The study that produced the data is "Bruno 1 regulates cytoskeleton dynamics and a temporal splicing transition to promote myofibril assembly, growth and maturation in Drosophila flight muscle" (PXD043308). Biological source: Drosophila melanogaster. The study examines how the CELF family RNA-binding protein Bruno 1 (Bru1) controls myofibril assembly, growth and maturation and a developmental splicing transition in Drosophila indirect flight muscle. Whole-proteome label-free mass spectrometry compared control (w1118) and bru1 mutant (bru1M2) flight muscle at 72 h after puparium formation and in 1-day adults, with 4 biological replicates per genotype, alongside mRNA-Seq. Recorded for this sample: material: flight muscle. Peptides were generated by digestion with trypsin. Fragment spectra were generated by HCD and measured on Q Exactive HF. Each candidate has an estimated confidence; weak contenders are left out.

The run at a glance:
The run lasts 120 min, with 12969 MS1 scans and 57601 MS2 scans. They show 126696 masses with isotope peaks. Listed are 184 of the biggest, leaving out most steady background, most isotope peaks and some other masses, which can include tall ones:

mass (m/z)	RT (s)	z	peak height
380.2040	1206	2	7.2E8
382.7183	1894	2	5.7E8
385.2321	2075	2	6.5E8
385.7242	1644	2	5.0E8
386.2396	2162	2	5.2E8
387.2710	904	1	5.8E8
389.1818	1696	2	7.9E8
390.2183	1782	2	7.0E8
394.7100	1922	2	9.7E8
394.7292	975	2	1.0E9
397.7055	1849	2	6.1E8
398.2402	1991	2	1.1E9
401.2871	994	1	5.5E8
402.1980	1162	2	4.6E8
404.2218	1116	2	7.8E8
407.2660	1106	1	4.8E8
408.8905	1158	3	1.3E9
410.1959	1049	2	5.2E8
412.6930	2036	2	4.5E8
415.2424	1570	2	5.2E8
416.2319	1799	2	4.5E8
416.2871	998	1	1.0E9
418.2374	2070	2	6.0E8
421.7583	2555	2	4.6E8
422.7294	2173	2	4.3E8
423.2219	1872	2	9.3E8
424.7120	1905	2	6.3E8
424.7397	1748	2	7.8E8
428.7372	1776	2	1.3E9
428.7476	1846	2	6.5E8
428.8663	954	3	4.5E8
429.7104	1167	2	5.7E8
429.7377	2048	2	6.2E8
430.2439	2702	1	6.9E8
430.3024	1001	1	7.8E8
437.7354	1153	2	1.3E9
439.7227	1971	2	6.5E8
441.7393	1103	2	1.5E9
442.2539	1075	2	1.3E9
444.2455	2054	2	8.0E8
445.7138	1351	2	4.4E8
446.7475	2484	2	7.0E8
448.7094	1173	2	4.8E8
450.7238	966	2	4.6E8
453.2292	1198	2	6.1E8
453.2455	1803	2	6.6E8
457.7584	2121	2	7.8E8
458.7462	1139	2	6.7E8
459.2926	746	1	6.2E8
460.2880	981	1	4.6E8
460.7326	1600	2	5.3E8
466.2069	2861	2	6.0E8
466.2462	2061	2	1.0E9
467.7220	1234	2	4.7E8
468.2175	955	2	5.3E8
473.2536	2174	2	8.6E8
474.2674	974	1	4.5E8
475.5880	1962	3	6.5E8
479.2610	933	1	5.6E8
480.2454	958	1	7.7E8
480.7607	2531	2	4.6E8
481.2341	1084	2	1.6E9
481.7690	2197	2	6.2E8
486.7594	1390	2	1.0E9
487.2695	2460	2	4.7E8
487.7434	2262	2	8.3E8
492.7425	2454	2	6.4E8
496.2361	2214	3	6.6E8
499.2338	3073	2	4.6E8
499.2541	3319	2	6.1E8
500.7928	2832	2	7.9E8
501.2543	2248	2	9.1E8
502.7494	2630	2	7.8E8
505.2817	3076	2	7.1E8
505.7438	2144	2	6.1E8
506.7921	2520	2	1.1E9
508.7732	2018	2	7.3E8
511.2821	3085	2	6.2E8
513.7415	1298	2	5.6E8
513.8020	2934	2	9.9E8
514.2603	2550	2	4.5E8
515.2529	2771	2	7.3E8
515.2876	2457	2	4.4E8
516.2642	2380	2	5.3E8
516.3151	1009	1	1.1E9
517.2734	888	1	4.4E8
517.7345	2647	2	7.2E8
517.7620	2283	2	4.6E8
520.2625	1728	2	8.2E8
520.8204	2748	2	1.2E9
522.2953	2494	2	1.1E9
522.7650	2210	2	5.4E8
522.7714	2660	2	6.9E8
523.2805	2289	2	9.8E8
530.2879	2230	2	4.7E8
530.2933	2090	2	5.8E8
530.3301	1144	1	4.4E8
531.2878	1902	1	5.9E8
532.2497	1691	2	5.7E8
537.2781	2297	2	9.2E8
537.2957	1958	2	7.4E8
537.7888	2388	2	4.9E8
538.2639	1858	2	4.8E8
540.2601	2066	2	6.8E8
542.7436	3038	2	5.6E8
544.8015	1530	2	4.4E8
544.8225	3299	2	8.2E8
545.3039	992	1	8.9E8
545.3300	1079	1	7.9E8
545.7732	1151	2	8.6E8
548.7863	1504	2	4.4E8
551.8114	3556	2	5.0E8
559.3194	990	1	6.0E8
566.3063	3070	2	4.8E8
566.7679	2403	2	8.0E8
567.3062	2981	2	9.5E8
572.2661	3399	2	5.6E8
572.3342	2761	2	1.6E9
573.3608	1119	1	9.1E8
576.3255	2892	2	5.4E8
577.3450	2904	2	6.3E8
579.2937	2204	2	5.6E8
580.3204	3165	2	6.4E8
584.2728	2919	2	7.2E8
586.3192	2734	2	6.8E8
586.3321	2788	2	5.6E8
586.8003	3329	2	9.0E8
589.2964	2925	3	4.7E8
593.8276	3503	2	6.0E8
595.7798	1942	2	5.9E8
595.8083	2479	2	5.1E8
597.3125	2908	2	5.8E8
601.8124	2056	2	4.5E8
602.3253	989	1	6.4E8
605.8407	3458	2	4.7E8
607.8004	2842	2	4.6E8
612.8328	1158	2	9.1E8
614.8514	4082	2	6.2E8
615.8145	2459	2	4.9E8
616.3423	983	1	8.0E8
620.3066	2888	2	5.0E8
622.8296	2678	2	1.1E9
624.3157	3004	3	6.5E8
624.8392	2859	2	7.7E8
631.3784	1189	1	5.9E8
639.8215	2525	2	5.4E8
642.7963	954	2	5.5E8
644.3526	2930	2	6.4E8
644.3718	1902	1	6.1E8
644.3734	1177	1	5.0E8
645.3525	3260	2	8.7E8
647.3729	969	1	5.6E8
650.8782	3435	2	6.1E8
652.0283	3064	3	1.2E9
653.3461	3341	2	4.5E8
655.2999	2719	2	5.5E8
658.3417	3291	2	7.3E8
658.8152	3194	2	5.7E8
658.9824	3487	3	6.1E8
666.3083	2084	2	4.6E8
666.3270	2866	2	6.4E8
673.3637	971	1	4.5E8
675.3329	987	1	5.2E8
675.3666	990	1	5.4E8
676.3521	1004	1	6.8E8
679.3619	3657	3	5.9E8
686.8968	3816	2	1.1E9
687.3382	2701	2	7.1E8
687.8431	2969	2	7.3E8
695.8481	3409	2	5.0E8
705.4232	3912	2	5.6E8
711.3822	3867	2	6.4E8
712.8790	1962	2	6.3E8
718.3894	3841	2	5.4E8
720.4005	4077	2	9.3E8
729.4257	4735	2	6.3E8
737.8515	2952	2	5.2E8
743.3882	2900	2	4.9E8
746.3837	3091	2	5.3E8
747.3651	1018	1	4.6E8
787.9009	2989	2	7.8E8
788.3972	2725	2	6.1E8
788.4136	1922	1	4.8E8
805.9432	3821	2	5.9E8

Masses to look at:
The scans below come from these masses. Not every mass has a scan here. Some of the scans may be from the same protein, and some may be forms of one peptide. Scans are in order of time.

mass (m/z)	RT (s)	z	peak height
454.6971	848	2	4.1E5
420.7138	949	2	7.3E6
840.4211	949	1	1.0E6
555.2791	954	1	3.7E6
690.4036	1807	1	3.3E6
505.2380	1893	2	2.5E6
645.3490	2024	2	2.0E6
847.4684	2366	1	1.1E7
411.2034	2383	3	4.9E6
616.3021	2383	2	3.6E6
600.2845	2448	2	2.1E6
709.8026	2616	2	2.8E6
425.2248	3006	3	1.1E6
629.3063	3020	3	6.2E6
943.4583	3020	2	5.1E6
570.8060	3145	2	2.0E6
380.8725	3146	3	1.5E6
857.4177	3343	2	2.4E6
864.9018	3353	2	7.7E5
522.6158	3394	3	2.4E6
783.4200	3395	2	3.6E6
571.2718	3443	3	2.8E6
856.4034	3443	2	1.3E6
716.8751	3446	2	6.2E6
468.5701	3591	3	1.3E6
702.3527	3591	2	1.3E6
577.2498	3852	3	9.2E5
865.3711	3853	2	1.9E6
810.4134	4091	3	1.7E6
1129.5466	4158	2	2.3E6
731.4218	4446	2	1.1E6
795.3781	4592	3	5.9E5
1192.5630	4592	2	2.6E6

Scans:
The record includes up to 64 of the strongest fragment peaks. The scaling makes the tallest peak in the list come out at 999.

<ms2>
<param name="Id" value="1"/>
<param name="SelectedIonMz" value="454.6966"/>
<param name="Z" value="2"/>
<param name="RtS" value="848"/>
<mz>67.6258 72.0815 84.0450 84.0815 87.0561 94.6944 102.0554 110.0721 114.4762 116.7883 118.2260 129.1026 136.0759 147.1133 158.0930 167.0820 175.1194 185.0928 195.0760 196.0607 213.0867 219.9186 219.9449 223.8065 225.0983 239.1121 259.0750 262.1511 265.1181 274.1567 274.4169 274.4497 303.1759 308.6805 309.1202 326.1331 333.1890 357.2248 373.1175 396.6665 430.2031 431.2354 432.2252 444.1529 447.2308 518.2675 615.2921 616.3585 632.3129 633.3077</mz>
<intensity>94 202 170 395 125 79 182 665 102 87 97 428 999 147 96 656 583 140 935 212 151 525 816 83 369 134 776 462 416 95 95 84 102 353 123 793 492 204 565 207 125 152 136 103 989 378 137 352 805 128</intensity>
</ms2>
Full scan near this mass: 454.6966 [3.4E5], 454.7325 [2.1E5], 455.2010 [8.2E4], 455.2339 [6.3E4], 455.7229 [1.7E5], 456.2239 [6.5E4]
Call: EM(+15.99)NANASR
Confidence: high, 99%
Peak assignments: y4 (447.23), y6 (632.31), b2-H2O (259.08), y1 (175.12), b3-H2O (373.12), y3 (333.19), y2 (262.15), y5 (518.27), a1 (102.06), Imm-E-H2O (84.05), b2-CH4SO (213.09), y4-NH3 (430.20), Imm-N (87.06), b4-H2O (444.15), y1-NH3 (158.09)

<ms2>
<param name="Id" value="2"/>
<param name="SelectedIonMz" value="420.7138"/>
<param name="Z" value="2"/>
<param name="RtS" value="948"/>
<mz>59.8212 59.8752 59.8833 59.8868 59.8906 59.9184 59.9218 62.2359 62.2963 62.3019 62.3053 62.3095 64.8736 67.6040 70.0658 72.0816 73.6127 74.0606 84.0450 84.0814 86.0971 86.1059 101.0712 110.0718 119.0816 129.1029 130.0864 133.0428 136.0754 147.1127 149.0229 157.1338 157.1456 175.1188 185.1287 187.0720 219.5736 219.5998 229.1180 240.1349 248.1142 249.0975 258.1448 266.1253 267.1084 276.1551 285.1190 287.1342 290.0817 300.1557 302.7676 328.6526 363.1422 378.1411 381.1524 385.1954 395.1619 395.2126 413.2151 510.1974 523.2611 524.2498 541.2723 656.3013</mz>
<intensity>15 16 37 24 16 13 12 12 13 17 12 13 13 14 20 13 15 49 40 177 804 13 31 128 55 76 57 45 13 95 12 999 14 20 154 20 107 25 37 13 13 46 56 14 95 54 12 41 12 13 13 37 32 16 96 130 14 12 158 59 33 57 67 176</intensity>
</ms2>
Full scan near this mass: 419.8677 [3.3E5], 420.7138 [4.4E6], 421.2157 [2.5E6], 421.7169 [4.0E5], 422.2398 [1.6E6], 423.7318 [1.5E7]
Call: ALDQHEK
Confidence: fairly high, 90%
Also possible: AIDQHEK, very low, 10%
Peak assignments (first sequence): a2 (157.13), Imm-L/I (86.10), Imm-K-NH3 (84.08), y5 (656.30), y3 (413.22), b2 (185.13), y6²⁺ (385.20), Imm-H (110.07), int. DQH (381.15), y1 (147.11), int. HE (267.11), y1-H2O (129.10), y4 (541.27), int. DQHE (510.20), y1-NH3 (130.09), y4-NH3 (524.25), y2-H2O (258.14), y2 (276.16), int. HE-H2O (249.10), Imm-E-H2O (84.05), y5²⁺ (328.65), int. LD (229.12), y4-H2O (523.26), Imm-Q (101.07), int. QH (266.13), b3 (300.16)

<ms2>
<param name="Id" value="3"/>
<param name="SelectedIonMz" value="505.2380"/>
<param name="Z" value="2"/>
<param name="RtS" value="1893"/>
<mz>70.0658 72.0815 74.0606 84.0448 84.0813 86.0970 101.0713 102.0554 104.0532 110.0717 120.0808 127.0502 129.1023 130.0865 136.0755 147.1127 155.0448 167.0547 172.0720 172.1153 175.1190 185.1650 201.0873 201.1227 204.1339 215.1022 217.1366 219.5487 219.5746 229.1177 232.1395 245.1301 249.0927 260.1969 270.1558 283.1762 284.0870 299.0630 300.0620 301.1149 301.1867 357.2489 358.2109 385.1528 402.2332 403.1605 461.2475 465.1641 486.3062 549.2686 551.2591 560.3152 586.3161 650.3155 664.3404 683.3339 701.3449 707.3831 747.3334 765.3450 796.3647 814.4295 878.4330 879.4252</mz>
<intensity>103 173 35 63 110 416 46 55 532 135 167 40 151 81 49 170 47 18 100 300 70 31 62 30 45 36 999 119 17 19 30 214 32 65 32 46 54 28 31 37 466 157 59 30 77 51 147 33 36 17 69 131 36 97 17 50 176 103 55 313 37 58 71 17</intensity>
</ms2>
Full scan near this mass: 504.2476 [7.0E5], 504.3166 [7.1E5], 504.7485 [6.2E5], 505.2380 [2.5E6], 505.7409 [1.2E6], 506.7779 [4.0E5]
Call: MLDTM(+15.99)TPGK
Confidence: high, 99%
Peak assignments: a2 (217.14), Imm-M (104.05), y3 (301.19), Imm-L/I (86.10), y7 (765.35), b2 (245.13), y7-CH4SO (701.34), y1 (147.11), y1-H2O (129.10), Imm-K-NH3 (84.08), Imm-P (70.07), y6 (650.32), y1-NH3 (130.09), y4 (402.23), y8 (878.43), y8-CH4SO (814.43), y7-H2O (747.33), int. M(+15.99)TPG (403.16), y3-H2O (283.18), y2 (204.13), y6-CH4SO (586.32), Imm-T (74.06), int. DTM(+15.99)T (465.16), int. LD-CO (201.12), int. LD (229.12), y5 (549.27)

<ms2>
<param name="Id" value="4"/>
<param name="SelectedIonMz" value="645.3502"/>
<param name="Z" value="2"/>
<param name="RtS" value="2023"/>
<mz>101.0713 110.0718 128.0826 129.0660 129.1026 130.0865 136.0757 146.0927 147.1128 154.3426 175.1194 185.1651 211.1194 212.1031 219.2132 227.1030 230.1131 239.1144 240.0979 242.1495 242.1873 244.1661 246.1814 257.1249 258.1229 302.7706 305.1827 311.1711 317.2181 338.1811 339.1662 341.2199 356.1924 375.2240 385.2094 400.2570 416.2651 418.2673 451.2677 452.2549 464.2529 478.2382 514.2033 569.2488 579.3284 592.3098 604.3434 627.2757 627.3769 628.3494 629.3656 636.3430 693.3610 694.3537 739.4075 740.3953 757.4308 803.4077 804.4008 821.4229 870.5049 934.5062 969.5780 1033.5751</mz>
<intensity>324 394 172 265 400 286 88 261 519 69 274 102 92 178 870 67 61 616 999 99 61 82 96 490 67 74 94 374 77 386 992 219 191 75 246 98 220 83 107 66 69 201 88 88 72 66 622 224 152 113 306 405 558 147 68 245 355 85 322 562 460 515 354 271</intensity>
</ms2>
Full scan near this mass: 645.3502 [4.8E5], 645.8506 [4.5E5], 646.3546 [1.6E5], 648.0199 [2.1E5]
Call: QQVIQTQM(+15.99)AVK
Confidence: high, 99%
Peak assignments: b2-NH3 (240.10), b3-NH3 (339.17), b2-H2O (239.11), y7 (821.42), y6 (693.36), y1 (147.11), y8 (934.51), b2 (257.12), y8-CH4SO (870.50), parent-H2O²⁺ (636.34), y1-H2O (129.10), b3-H2O (338.18), y9-CH4SO (969.58), a1 (101.07), y7-NH3 (804.40), y6-CH4SO (629.37), y1-NH3 (130.09), y9 (1033.58), int. QVI (341.22), b3 (356.19), int. QT-H2O (212.10), b4-H2O (451.27), int. IQ (242.15), y4-CH4SO (400.26), y2 (246.18), y7-H2O (803.41), y3 (317.22), b5-H2O (579.33), y4 (464.25), b4-NH3 (452.25), y5 (592.31), int. QT (230.11)

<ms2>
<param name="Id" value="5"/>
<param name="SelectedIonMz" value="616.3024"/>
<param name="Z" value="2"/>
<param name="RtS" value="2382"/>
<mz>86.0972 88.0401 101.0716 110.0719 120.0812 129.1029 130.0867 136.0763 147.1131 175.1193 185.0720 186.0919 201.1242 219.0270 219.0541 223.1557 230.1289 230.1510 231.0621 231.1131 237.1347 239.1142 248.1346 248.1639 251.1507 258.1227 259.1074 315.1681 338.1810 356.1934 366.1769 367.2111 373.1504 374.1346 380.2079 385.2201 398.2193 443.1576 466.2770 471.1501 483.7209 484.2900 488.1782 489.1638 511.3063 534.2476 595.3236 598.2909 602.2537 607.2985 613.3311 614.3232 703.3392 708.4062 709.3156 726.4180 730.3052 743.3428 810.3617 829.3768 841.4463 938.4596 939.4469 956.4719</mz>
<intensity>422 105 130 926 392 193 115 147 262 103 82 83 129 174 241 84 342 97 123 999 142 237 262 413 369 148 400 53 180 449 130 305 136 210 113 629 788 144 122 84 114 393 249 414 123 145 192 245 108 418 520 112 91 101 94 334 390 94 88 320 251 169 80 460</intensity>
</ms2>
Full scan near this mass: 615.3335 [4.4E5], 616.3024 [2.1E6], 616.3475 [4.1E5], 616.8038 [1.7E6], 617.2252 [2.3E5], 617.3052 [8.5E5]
Call: QFDDLEVHTK
Confidence: high, 99%
Peak assignments: Imm-H (110.07), y3 (385.22), y5 (613.33), y8 (956.47), Imm-L/I (86.10), parent-H2O²⁺ (607.30), b4-NH3 (489.16), y2 (248.16), b2-NH3 (259.11), y4 (484.29), Imm-F (120.08), b6-H2O (730.31), y6 (726.42), b7-H2O (829.38), y3-H2O (367.21), y1 (147.11), y7 (841.45), b4-H2O (488.18), int. HT (239.11), b3-NH3 (374.13), y1-H2O (129.10), y5-H2O (595.32), int. VHT (338.18), y8-H2O (938.46), b2-H2O (258.12), b9-H2O²⁺ (534.25), int. VH (237.13), b3-H2O (373.15), int. EVH (366.18), a1 (101.07), int. DD (231.06), y4-H2O (466.28), y1-NH3 (130.09), b8-H2O²⁺ (483.72), b5-NH3 (602.25), Imm-D (88.04), y6-H2O (708.41), y2-H2O (230.15), y8-NH3 (939.45)

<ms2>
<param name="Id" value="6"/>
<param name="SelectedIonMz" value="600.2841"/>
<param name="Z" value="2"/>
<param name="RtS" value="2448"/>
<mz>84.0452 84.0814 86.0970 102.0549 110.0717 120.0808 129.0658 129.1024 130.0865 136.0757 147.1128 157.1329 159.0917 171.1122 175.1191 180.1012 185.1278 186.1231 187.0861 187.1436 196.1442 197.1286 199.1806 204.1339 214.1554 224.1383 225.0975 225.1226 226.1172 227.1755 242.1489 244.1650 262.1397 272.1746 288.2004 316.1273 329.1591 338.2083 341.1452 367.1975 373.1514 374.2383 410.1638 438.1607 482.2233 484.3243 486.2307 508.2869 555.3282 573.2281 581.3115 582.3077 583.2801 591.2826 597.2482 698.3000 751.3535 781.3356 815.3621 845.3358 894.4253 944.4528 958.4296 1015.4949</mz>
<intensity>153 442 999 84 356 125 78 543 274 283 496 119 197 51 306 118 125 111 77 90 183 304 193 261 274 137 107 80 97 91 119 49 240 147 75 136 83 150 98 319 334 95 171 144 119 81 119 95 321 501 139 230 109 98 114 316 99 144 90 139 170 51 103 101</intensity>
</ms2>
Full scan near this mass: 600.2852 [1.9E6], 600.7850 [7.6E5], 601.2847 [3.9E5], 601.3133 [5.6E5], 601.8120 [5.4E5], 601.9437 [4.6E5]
Call: QLLM(+15.99)TDDYGK
Confidence: high, 99%
Peak assignments: Imm-L/I (86.10), y1-H2O (129.10), y1 (147.11), Imm-K-NH3 (84.08), y3 (367.20), y6 (698.30), Imm-Y (136.08), a2 (214.16), y1-NH3 (130.09), y2 (204.13), y8-CH4SO (894.43), Imm-Q-NH3 (84.05), b3-NH3 (338.21), y7-CH4SO (781.34), y7 (845.34), b2-H2O (224.14), b2 (242.15), y4 (482.22), y5 (597.25), y2-H2O (186.12), y8 (958.43), parent-H2O²⁺ (591.28), b7-H2O (815.36), b2-NH3 (225.12)

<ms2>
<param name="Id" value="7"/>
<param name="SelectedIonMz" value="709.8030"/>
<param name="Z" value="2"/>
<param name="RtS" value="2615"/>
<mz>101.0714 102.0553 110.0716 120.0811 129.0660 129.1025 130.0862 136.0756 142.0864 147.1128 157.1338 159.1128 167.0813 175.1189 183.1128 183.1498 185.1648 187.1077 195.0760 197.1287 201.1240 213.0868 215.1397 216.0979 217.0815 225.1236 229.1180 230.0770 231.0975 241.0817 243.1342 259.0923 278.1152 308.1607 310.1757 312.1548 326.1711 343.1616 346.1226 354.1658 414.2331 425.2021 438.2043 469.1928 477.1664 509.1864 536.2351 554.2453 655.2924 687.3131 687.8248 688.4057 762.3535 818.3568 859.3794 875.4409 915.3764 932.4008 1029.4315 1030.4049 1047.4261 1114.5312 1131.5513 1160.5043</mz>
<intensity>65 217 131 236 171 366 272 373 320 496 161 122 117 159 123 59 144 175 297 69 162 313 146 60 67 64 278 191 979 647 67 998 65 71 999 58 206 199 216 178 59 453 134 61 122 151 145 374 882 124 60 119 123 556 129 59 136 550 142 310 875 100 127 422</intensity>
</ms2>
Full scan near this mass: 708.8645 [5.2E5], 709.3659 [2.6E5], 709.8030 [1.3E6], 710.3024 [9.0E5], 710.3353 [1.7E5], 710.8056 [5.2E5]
Call: EEIDNYTEDYK
Confidence: high, 99%
Peak assignments: y2 (310.18), b2 (259.09), a2 (231.10), y5 (655.29), y8 (1047.43), b2-H2O (241.08), y6 (818.36), y7 (932.40), y1 (147.11), y3 (425.20), y9 (1160.50), y4 (554.25), Imm-Y (136.08), y1-H2O (129.10), y8-NH3 (1030.40), int. ID (229.12), y1-NH3 (130.09), a1 (102.06), int. TED (346.12), int. IDN (343.16), int. DN (230.08), b3-H2O (354.17), int. ID-CO (201.12), int. YTED (509.19), int. EI-CO (215.14), y4-H2O (536.24), y7-NH3 (915.38), int. EI (243.13), int. NY (278.12), int. EI-H2O (225.12), b4-H2O (469.19)

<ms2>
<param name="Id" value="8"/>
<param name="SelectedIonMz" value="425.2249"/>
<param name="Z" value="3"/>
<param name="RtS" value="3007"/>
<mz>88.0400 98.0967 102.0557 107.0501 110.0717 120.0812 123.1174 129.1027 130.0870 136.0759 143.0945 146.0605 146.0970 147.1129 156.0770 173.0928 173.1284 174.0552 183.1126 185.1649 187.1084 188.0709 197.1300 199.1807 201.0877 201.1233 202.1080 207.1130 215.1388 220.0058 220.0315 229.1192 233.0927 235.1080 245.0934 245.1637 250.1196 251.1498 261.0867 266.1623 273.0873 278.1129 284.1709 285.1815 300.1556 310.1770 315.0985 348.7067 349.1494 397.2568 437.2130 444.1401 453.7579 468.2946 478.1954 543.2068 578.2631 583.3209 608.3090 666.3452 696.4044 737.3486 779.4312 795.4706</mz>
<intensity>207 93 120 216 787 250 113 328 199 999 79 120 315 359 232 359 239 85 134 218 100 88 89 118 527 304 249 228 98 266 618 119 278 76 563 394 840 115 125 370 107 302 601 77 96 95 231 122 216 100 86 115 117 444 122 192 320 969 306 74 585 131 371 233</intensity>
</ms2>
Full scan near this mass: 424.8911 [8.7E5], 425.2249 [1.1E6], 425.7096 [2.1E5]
Call: NYAEVIDALHK as its M+1 isotope
Confidence: high, 99%
Peak assignments: Imm-Y (136.08), y5 (583.32), a2 (250.12), Imm-H (110.07), y2 (284.17), y6 (696.40), int. AE (201.09), y4 (468.29), y2-H2O (266.16), y1 (147.11), int. AE-CO (173.09), y1-H2O (129.10), int. EV-CO (201.12), b2 (278.11), y7 (795.47), int. YA-CO (207.11), b3 (349.15), Imm-D (88.04), y1-NH3 (130.09), b2-NH3 (261.09), y6²⁺ (348.71), b4 (478.20), Imm-E (102.06), int. EV (229.12), y8-H2O²⁺ (453.76), int. LH (251.15), y3 (397.26), int. AEV (300.16), int. DALH (437.21), int. YA (235.11)

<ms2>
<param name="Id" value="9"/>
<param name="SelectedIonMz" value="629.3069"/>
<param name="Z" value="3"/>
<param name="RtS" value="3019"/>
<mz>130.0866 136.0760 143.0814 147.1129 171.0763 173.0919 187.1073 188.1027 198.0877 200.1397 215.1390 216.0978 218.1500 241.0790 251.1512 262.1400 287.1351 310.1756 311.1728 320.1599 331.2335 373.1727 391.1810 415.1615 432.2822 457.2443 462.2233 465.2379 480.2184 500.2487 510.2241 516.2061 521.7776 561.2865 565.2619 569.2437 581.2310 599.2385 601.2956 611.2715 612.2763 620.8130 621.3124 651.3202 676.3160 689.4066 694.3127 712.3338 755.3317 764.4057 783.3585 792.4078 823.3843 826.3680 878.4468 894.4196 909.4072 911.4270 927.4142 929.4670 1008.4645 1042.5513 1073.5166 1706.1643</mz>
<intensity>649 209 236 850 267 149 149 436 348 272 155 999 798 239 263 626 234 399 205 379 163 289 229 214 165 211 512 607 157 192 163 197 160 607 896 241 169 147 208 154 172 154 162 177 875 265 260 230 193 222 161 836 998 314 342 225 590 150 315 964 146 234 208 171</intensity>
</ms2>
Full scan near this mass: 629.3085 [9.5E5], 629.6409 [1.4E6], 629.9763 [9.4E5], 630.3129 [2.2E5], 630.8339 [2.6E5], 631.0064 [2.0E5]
Call: TNAIHNLNNAFDVAEDK
Confidence: high, 99%
Peak assignments: b2 (216.10), y7 (823.38), y6 (676.32), y1 (147.11), y1-NH3 (130.09), y2 (262.14), y5 (561.29), y4 (462.22), a2 (188.10), b2-H2O (198.09), b8 (878.45), y3-H2O (373.17), int. IH (251.15), b3 (287.14), y3 (391.18), y8 (894.42), b7 (764.41), b6 (651.32), y9 (1008.46)

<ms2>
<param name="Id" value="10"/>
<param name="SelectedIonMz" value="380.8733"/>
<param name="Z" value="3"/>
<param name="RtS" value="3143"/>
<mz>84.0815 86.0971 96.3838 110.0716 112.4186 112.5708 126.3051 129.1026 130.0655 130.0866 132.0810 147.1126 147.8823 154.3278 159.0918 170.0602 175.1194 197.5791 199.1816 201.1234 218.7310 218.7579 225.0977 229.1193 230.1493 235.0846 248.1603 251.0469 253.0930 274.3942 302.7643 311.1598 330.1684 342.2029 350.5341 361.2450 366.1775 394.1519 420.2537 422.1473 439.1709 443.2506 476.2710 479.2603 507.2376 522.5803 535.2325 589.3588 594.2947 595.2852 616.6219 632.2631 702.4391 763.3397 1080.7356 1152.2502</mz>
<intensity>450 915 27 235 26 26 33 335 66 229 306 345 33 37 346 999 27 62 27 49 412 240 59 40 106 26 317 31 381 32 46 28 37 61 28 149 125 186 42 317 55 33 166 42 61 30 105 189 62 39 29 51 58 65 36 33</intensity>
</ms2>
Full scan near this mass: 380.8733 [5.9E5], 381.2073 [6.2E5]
Call: WDHLLDLTK
Confidence: high, 99%
Peak assignments: Imm-L/I (86.10), Imm-K-NH3 (84.08), Imm-W (159.09), y1 (147.11), y1-H2O (129.10), y2 (248.16), Imm-H (110.07), y1-NH3 (130.09), y5 (589.36), y4 (476.27), y3 (361.25), int. DHL (366.18), y2-H2O (230.15), int. LLD (342.20), y6 (702.44), b3 (439.17), int. DHLL (479.26), y7²⁺ (420.25), int. DLT (330.17), int. LDLT (443.25)

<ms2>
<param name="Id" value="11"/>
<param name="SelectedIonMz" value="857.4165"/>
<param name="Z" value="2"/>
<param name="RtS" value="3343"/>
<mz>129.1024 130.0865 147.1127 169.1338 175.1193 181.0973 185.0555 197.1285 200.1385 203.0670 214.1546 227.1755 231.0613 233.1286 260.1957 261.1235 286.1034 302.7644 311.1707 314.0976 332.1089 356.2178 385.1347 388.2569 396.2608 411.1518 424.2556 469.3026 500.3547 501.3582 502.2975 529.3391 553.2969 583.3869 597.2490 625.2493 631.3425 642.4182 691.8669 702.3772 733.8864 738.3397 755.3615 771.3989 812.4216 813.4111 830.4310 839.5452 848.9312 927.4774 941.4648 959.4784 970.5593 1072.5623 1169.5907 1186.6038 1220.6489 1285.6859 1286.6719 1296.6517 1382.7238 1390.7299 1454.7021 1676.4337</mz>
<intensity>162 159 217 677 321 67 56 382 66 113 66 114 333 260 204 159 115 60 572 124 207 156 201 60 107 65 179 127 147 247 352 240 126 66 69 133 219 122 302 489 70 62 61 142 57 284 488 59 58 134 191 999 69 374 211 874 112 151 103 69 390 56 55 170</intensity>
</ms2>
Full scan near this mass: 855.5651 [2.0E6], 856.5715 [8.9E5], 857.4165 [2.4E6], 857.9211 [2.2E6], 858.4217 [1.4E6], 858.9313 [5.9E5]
Call: DDTPVNLEQAENQLK
Confidence: high, 99%
Peak assignments: y8 (959.48), y10 (1186.60), int. PV-CO (169.13), int. PVN (311.17), y6 (702.38), y7 (830.43), y12 (1382.72), int. PV (197.13), y9 (1072.56), y4 (502.30), b2 (231.06), y12²⁺ (691.87), y7-NH3 (813.41), y5 (631.34), y1 (147.11), b3 (332.11), y2 (260.20), y8-H2O (941.46), int. PVNL (424.26), y1-H2O (129.10), y1-NH3 (130.09), y11 (1285.69), b6-NH3 (625.25), int. PVNLE (553.30), b3-H2O (314.10), a2 (203.07), b4-H2O (411.15), b7 (755.36), y3 (388.26), y7-H2O (812.42)

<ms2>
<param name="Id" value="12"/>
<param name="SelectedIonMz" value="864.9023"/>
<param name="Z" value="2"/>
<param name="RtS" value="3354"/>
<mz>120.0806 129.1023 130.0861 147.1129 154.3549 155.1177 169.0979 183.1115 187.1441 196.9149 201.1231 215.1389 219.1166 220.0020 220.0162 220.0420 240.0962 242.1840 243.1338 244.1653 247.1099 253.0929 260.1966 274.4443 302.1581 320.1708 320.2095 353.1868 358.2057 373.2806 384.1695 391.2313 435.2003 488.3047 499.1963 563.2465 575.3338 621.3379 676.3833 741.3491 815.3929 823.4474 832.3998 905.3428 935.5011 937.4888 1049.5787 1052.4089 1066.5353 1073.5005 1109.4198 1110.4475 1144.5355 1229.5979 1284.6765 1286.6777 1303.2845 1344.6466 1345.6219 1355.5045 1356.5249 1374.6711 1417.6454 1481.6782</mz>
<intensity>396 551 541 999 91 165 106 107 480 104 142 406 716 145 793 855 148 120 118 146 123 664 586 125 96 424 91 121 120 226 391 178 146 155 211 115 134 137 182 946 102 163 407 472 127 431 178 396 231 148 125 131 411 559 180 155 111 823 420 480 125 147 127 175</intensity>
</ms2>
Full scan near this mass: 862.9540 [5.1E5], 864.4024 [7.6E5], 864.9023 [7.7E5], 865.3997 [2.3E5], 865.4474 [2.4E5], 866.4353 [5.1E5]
Call: M(+15.99)VHDYENFTSDLLK as its M+1 isotope
Confidence: high, 99%
Peak assignments: y1 (147.11), y12²⁺ (741.35), y11 (1344.65), a2 (219.12), int. HD (253.09), y2 (260.20), y10 (1229.60), y1-H2O (129.10), y1-NH3 (130.09), b11 (1355.50), b7 (905.34), y8 (937.49), b3-CH4SO (320.17), parent-CH4SO²⁺ (832.40), b8 (1052.41), Imm-F (120.08), b3 (384.17), y9 (1066.54), y3 (373.28), b4 (499.20), y6 (676.38), y12 (1481.68), y7 (823.45), y4 (488.30), y5 (575.33), b2 (247.11), y2-H2O (242.18), b2-CH4SO (183.11)

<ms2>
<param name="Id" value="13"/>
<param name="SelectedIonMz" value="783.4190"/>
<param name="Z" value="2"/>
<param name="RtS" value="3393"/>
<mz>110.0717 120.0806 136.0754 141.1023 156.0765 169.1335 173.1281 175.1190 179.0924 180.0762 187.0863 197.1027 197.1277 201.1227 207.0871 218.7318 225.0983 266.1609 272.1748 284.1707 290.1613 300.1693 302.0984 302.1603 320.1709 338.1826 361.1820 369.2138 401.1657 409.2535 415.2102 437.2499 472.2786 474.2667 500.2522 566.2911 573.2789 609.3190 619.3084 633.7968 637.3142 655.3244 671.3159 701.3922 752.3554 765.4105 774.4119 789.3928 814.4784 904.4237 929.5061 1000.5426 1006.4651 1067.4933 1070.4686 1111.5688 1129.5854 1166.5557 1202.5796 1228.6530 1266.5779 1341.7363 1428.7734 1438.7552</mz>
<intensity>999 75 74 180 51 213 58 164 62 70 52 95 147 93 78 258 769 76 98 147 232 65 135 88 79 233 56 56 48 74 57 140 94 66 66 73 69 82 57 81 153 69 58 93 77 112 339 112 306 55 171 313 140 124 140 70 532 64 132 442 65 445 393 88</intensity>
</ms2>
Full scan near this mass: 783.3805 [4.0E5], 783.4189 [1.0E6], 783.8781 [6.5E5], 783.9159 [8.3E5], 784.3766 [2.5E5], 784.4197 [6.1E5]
Call: HSLVEADINILGER
Confidence: high, 99%
Peak assignments: Imm-H (110.07), b2 (225.10), y10 (1129.59), y12 (1341.74), y11 (1228.65), y13 (1428.77), parent-H2O²⁺ (774.41), y9 (1000.54), y7 (814.48), b3 (338.18), y8 (929.51), y1 (175.12), b4 (437.25), a2 (197.10), int. SL (201.12), y6 (701.39), b3-H2O (320.17), b2-H2O (207.09), b7 (752.36), a4 (409.25), b5 (566.29), y10-H2O (1111.57), y4 (474.27), int. SL-CO (173.13), y3 (361.18)

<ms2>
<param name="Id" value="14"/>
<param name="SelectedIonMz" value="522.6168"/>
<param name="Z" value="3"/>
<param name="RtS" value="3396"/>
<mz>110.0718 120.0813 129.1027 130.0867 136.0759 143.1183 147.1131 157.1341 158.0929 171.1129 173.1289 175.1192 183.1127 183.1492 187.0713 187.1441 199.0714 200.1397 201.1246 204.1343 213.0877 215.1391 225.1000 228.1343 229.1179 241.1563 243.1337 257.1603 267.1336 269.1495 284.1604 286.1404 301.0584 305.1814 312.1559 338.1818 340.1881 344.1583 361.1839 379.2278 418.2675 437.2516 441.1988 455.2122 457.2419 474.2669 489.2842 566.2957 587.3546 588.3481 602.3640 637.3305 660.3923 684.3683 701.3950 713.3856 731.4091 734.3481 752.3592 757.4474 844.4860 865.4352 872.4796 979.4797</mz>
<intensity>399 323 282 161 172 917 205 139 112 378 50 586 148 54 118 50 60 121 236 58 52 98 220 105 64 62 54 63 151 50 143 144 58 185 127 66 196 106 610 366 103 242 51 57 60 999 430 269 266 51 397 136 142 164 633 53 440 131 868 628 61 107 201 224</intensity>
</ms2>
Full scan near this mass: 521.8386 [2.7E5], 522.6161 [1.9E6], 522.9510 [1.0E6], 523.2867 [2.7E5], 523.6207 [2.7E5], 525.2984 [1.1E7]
The same neutral mass as scan 13, in a different charge state and at about the same time. The peaks in common include that scan's b3, b4, b5, b7, y1, y3, y4 and y6.
Call: HSLVEADINILGER
Confidence: high, 99%
Peak assignments: y4 (474.27), int. LG-CO (143.12), b7 (752.36), y6 (701.40), y3 (361.18), y1 (175.12), Imm-H (110.07), int. LG (171.11), b5 (566.30), y5 (587.35), b4 (437.25), int. SL (201.12), b9 (979.48), b2 (225.10), y6-NH3 (684.37), int. SL-H2O (183.11), b6 (637.33), b7-H2O (734.35), int. IN-CO (200.14), int. AD (187.07), y1-NH3 (158.09), b8 (865.44), y3-NH3 (344.16), int. IN (228.13), b3 (338.18), int. VE (229.12), y4-NH3 (457.24), int. SL-CO (173.13)

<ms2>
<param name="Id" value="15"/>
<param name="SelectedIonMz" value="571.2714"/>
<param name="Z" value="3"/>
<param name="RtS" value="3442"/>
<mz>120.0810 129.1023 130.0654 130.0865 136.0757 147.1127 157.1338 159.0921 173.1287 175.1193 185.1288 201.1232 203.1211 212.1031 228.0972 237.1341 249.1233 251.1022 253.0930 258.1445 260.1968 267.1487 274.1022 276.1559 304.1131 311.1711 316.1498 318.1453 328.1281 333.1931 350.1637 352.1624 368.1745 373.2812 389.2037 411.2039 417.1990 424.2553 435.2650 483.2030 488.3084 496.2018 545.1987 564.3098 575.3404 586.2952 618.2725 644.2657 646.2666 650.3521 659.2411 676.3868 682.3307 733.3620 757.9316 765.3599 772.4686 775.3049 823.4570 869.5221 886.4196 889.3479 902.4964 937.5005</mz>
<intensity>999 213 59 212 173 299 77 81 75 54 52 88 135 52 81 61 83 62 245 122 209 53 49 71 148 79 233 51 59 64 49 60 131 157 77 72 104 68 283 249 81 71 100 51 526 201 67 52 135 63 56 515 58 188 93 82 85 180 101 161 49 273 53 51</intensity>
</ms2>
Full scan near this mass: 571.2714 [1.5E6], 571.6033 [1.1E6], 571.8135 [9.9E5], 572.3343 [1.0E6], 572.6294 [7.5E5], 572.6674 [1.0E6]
Call: MVHDYENFTSDLLK
Confidence: high, 99%
Peak assignments: Imm-F (120.08), y5 (575.34), y6 (676.39), y1 (147.11), b7 (889.35), b4 (483.20), int. HD (253.09), int. SDL (316.15), y1-H2O (129.10), y1-NH3 (130.09), y2 (260.20), b6 (775.30), Imm-Y (136.08), y3 (373.28), int. TSD (304.11), a2 (203.12), b5 (646.27), b3 (368.17), int. TSDL (417.20), y7 (823.46), int. HDYE (545.20), int. FT (249.12), y4 (488.31), a5 (618.27), int. VH (237.13), int. VHD (352.16), y8 (937.50), b3-H2O (350.16)

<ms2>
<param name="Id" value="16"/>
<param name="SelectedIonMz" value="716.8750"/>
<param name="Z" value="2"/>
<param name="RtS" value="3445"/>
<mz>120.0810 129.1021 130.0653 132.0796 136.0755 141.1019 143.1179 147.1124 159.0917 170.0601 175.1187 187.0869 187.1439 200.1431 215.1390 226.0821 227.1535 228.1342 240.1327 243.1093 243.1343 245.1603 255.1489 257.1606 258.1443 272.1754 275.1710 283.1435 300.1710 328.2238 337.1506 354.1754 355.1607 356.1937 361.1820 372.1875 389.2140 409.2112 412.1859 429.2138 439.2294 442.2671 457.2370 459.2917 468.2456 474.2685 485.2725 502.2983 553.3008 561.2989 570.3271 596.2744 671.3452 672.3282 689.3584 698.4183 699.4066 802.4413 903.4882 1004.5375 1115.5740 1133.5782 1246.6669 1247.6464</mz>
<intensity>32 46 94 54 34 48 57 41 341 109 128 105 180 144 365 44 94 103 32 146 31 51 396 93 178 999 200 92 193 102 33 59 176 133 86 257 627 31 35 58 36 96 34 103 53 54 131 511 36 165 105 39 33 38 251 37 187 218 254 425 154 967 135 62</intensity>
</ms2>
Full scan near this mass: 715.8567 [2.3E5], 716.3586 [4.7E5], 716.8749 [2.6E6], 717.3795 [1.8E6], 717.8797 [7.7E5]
Call: WIETTIQSLGER
Confidence: high, 99%
Peak assignments: a2 (272.18), y10 (1133.58), y9 (1004.54), int. TI (215.14), Imm-W (159.09), y8 (903.49), y6 (689.36), y7 (802.44), b2 (300.17), int. TI-CO (187.14), int. SLG (258.14), y5 (561.30), y10-H2O (1115.57), y11 (1246.67), y1 (175.12), int. IQSL (442.27), y3 (361.18), b3 (429.21), y4 (474.27), y6-NH3 (672.33), y4-NH3 (457.24), y6-H2O (671.35), int. SLG-H2O (240.13), int. IE (243.13)

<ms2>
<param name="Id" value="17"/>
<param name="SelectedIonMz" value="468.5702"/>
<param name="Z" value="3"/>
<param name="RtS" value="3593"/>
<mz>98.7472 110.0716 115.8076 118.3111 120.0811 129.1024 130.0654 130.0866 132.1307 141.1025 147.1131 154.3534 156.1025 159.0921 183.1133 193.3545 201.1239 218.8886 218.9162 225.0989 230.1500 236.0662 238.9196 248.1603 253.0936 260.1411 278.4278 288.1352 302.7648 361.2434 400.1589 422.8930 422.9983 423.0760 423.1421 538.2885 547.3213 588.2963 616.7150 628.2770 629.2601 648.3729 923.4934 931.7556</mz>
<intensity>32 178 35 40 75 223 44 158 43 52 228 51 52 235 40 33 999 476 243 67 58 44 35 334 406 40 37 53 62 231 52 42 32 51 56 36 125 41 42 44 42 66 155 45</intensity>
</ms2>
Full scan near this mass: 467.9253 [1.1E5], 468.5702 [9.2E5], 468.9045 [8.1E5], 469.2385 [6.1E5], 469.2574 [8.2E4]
Call: DLDHFQTWLTK
Confidence: high, 99%
Peak assignments: a2 (201.12), int. DH (253.09), y2 (248.16), Imm-W (159.09), y3 (361.24), y1 (147.11), y1-H2O (129.10), Imm-H (110.07), y1-NH3 (130.09), y7 (923.49), y4 (547.32), Imm-F (120.08), int. DH-CO (225.10), y5 (648.37), y2-H2O (230.15), int. TW (288.14), int. DHF (400.16), b5 (628.28), y9²⁺ (588.30), int. TW-CO (260.14)

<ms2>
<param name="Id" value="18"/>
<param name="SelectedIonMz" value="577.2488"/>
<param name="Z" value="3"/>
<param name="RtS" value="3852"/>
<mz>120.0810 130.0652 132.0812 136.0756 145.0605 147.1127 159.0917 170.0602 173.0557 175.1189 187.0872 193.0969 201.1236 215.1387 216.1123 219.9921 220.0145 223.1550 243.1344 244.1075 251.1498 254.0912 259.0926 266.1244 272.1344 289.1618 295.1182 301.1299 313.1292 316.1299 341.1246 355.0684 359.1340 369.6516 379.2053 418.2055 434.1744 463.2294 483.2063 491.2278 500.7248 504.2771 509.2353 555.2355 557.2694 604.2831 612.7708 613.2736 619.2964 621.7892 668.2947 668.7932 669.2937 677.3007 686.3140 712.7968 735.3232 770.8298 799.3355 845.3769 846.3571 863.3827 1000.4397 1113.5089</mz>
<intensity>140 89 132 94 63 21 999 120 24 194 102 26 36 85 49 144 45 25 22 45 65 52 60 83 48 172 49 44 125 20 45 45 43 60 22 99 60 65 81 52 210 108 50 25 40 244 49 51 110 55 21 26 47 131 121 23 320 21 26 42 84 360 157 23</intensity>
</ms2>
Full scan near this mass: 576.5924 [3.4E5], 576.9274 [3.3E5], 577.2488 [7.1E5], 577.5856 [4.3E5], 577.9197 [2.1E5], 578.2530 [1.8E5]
Call: DGWEELHQMWENR
Confidence: high, 99%
Peak assignments: Imm-W (159.09), y6 (863.38), y5 (735.32), y4 (604.28), y7²⁺ (500.72), y1 (175.12), y2 (289.16), y7 (1000.44), y10-H2O²⁺ (677.30), y10²⁺ (686.31), y3 (418.21), int. EL-CO (215.14), y6-NH3 (846.36), int. HQ (266.12), int. LH (251.15), a2 (145.06), int. EE (259.09), y9²⁺ (621.79), y9-NH3²⁺ (613.27), int. EELH (509.24), int. GW-CO (216.11), y2-NH3 (272.13), b3-H2O (341.12), int. GW (244.11), b3 (359.13), y6-H2O (845.38), y8²⁺ (557.27), int. LH-CO (223.16), b2 (173.06), int. EL (243.13), y11-NH3²⁺ (770.83), int. WE (316.13)

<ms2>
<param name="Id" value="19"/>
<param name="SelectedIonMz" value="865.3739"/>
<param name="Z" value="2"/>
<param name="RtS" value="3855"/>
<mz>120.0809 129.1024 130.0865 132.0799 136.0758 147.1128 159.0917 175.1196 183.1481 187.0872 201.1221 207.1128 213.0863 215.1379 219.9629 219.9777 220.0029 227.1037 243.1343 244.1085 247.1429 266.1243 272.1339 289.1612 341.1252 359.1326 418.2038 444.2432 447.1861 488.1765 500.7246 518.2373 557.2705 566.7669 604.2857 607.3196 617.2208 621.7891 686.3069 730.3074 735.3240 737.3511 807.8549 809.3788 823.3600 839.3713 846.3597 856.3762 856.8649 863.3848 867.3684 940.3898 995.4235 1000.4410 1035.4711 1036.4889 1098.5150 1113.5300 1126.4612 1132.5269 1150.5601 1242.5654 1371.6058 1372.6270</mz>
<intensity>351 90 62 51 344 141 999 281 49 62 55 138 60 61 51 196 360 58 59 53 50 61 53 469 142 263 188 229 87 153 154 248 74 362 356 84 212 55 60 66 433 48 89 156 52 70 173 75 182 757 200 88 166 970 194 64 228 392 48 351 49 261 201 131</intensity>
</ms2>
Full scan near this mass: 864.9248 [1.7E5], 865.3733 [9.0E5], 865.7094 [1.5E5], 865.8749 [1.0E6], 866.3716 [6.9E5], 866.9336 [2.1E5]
Same neutral mass as scan 18, at another charge and at about the same time. The peaks in common include scan 18's y4, y5, y6, y7, y7²⁺, y8²⁺, y9²⁺ and y10²⁺.
Call: DGWEELHQMWENR
Confidence: high, 99%
Peak assignments: Imm-W (159.09), y7 (1000.44), y6 (863.38), y2 (289.16), y5 (735.32), y8 (1113.53), y4 (604.29), y1 (175.12), b3 (359.13), y9 (1242.57), b5 (617.22), y10 (1371.61), b7 (867.37), y3 (418.20), parent-NH3²⁺ (856.86), y6-NH3 (846.36), b8 (995.42), y7²⁺ (500.72), b4 (488.18), b3-H2O (341.13), y12²⁺ (807.85), parent-H2O²⁺ (856.38), y8²⁺ (557.27), a7 (839.37), b6 (730.31), int. EL-CO (215.14), int. HQ (266.12), y10²⁺ (686.31), int. EL (243.13), y9²⁺ (621.79), y2-NH3 (272.13), int. GW (244.11), b9 (1126.46)

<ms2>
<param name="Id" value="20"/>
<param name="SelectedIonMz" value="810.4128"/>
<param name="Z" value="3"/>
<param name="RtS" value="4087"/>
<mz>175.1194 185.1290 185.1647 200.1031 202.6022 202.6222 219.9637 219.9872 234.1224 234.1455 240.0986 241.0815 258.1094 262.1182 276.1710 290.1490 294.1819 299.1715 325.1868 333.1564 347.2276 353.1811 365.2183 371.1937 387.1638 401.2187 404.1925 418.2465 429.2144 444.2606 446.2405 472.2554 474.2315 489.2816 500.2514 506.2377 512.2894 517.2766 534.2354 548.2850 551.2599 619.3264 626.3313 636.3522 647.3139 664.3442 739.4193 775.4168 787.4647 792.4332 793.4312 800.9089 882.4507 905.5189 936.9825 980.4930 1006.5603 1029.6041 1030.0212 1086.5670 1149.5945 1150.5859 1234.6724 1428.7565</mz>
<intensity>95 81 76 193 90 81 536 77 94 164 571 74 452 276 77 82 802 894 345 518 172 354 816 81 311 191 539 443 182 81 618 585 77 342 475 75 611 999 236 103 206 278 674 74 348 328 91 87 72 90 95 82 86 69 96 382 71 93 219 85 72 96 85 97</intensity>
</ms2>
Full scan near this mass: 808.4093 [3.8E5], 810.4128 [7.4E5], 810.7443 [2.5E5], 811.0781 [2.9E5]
Call: EQIVSTDEVGHDLTTVNLMLSK
Confidence: high, 99%
Peak assignments: b2-H2O (240.10), b2 (258.11), y18²⁺ (980.49), b3-H2O (353.18), y19²⁺ (1030.02), y3 (347.23), y2 (234.15), y13 (1428.76), y17²⁺ (936.98), y21²⁺ (1150.59), y20²⁺ (1086.57), y11 (1234.67), y8-H2O²⁺ (444.26), b3 (371.19), b2-NH3 (241.08), y9 (1006.56), y8 (905.52)

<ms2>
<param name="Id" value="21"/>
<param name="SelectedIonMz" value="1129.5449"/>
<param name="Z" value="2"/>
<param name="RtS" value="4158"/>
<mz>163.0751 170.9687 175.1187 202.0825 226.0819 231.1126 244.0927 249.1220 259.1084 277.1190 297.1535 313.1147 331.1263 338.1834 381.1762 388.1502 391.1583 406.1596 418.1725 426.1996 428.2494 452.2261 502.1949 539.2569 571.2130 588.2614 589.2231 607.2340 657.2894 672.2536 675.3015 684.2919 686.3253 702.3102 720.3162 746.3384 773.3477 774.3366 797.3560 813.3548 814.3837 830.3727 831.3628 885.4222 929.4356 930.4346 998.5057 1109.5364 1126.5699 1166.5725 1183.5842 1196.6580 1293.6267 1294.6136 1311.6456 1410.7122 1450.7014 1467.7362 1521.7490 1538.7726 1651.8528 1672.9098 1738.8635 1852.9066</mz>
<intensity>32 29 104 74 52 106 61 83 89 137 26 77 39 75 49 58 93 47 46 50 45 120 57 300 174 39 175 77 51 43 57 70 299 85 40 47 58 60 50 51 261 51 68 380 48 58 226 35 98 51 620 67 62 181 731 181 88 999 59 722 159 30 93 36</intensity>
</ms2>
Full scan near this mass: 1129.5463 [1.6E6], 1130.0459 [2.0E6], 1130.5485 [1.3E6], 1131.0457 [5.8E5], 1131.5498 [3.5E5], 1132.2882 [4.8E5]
Call: EFENSLAGVQGQLAQFSNYR
Confidence: high, 99%
Peak assignments: y13 (1467.74), y11 (1311.65), y14 (1538.77), y10 (1183.58), y7 (885.42), y4 (539.26), y5 (686.33), y6 (814.38), y8 (998.51), y11-NH3 (1294.61), y12 (1410.71), b5-H2O (589.22), y15 (1651.85), b2 (277.12), y3 (452.23), y1 (175.12), y9 (1126.57), int. FEN (391.16), b2-H2O (259.11), y13-NH3 (1450.70), b6-H2O (702.31), a2 (249.12), b5 (607.23), int. ENS-H2O (313.11), y2 (338.18), int. NS (202.08), y11-H2O (1293.63), int. EN (244.09), b7-NH3 (774.34), y14-NH3 (1521.75), b3-H2O (388.15), b7-H2O (773.35), b4-H2O (502.19), int. EN-H2O (226.08), b8-H2O (830.37), y6-NH3 (797.36), b9-H2O (929.44), b3 (406.16), b6 (720.32), int. ENS (331.13), y9-NH3 (1109.54)

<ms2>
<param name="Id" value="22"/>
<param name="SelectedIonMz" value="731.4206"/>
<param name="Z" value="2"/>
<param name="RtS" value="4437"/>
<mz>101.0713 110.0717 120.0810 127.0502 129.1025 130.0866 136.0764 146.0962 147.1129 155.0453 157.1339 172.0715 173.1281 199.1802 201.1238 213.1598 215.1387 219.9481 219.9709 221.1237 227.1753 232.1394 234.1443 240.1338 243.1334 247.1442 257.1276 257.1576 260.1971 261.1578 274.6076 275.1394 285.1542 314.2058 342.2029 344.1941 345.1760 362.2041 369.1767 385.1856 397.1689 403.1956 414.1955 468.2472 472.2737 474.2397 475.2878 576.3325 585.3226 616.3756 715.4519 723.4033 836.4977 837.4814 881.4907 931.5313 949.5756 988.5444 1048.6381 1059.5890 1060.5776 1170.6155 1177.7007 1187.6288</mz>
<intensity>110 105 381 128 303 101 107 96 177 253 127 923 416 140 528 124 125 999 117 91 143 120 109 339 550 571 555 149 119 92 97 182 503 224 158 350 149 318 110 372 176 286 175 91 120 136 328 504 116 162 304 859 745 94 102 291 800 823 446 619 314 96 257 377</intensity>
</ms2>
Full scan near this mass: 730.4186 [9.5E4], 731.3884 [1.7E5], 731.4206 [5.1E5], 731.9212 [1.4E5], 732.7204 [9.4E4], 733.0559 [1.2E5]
Call: GNLEVLLFTLQSK
Confidence: high, 99%
Peak assignments: b2 (172.07), y6 (723.40), y8 (949.58), y7 (836.50), int. LE (243.13), y5 (576.33), b3 (285.15), y9 (1048.64), Imm-F (120.08), y3-H2O (344.19), y4 (475.29), y3 (362.20), y1-H2O (129.10), b2-NH3 (155.05), y1 (147.11), b4-NH3 (397.17), b4 (414.20), int. LEV (342.20), a3 (257.16), y3-NH3 (345.18), int. LL (227.18), int. LL-CO (199.18), int. TL (215.14), int. VL (213.16), Imm-Q (101.07), y2 (234.14), y1-NH3 (130.09), int. LF (261.16)

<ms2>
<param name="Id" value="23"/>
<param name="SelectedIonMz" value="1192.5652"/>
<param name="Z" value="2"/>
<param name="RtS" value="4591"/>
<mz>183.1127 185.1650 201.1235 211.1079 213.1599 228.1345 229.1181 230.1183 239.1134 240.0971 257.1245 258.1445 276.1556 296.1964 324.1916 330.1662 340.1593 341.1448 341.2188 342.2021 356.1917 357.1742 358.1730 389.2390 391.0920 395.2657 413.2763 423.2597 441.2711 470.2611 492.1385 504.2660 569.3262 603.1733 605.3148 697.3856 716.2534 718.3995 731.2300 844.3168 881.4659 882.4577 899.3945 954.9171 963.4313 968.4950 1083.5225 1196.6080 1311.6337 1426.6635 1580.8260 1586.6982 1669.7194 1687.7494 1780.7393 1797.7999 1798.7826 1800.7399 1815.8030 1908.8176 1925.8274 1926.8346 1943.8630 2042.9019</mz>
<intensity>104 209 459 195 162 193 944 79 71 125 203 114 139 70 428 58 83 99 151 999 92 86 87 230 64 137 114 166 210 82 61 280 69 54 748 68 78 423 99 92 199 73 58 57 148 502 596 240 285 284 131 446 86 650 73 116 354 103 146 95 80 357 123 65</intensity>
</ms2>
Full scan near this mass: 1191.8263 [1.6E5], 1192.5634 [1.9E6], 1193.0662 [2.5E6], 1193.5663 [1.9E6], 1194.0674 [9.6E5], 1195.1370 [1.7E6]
Call: EVLVQQTC(+57.02)DDIDSYITDLEK
Confidence: high, 99%
Peak assignments: b3 (342.20), b2 (229.12), y5 (605.31), y14 (1687.75), y9 (1083.52), y8 (968.50), a2 (201.12), y13 (1586.70), b3-H2O (324.19), y6 (718.40), y16-NH3 (1926.83), y15-NH3 (1798.78), y11 (1311.63), y12 (1426.66), y4 (504.27), y10 (1196.61), y3 (389.24), b4 (441.27), int. VL-CO (185.17), int. QQ (257.12), y7 (881.47), b2-H2O (211.11), int. VQ (228.13), b4-H2O (423.26), int. VL (213.16), int. LVQ (341.22), y16-H2O²⁺ (963.43), y15 (1815.80), y2 (276.16), y16 (1943.86), y15-H2O (1797.80), a4 (413.28), y2-H2O (258.14), int. VQQ (356.19), int. QQT (358.17), y14-H2O (1669.72), int. QQT-H2O (340.16), y16-H2O (1925.83), b5 (569.33), b6 (697.39), y17 (2042.90), int. C(+57.02)DD (391.09), int. TC(+57.02)DD (492.14), y15-H2O²⁺ (899.39), int. ITD (330.17)

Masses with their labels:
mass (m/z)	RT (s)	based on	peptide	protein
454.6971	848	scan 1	EM(+15.99)NANASR	beta-Spec
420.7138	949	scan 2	ALDQHEK	beta-Spec
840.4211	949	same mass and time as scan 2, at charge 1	ALDQHEK	beta-Spec
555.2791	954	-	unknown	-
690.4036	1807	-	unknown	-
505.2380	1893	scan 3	MLDTM(+15.99)TPGK	beta-Spec
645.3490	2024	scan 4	QQVIQTQM(+15.99)AVK	beta-Spec
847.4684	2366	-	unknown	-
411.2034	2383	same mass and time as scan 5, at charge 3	QFDDLEVHTK	beta-Spec
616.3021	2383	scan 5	QFDDLEVHTK	beta-Spec
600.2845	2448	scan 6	QLLM(+15.99)TDDYGK	beta-Spec
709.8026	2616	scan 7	EEIDNYTEDYK	beta-Spec
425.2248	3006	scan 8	NYAEVIDALHK as its M+1 isotope	beta-Spec
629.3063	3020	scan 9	TNAIHNLNNAFDVAEDK	beta-Spec
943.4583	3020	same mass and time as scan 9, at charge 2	TNAIHNLNNAFDVAEDK	beta-Spec
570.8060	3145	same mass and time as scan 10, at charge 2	WDHLLDLTK	beta-Spec
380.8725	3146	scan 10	WDHLLDLTK	beta-Spec
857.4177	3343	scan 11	DDTPVNLEQAENQLK	beta-Spec
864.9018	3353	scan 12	M(+15.99)VHDYENFTSDLLK as its M+1 isotope	beta-Spec
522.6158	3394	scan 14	HSLVEADINILGER	beta-Spec
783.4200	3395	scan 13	HSLVEADINILGER	beta-Spec
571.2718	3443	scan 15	MVHDYENFTSDLLK	beta-Spec
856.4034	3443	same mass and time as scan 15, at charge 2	MVHDYENFTSDLLK	beta-Spec
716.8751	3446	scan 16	WIETTIQSLGER	beta-Spec
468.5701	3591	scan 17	DLDHFQTWLTK	beta-Spec
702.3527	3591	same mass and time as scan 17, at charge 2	DLDHFQTWLTK	beta-Spec
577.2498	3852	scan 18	DGWEELHQMWENR	beta-Spec
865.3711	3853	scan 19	DGWEELHQMWENR	beta-Spec
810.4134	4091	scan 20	EQIVSTDEVGHDLTTVNLMLSK	beta-Spec
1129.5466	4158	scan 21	EFENSLAGVQGQLAQFSNYR	beta-Spec
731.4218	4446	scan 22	GNLEVLLFTLQSK	beta-Spec
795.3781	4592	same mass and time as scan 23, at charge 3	EVLVQQTC(+57.02)DDIDSYITDLEK	beta-Spec
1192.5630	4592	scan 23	EVLVQQTC(+57.02)DDIDSYITDLEK	beta-Spec

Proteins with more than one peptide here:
- Scans 1, 2, 3, 4, 5, 6, 7, 8, 9, 10, 11, 12, 13, 14, 15, 16, 17, 18, 19, 20, 21, 22 and 23: 20 peptides of Spectrin beta chain (beta-Spec, Q00963). These scans cover residues 224-240, 299-344, 356-368, 545-554, 566-579, 655-676, 723-731, 792-802, 868-876, 894-901, 1067-1077, 1106-1116, 1149-1161, 1195-1209, 1264-1270, 1361-1370, 1382-1401 and 1422-1432 of its 2291 residues.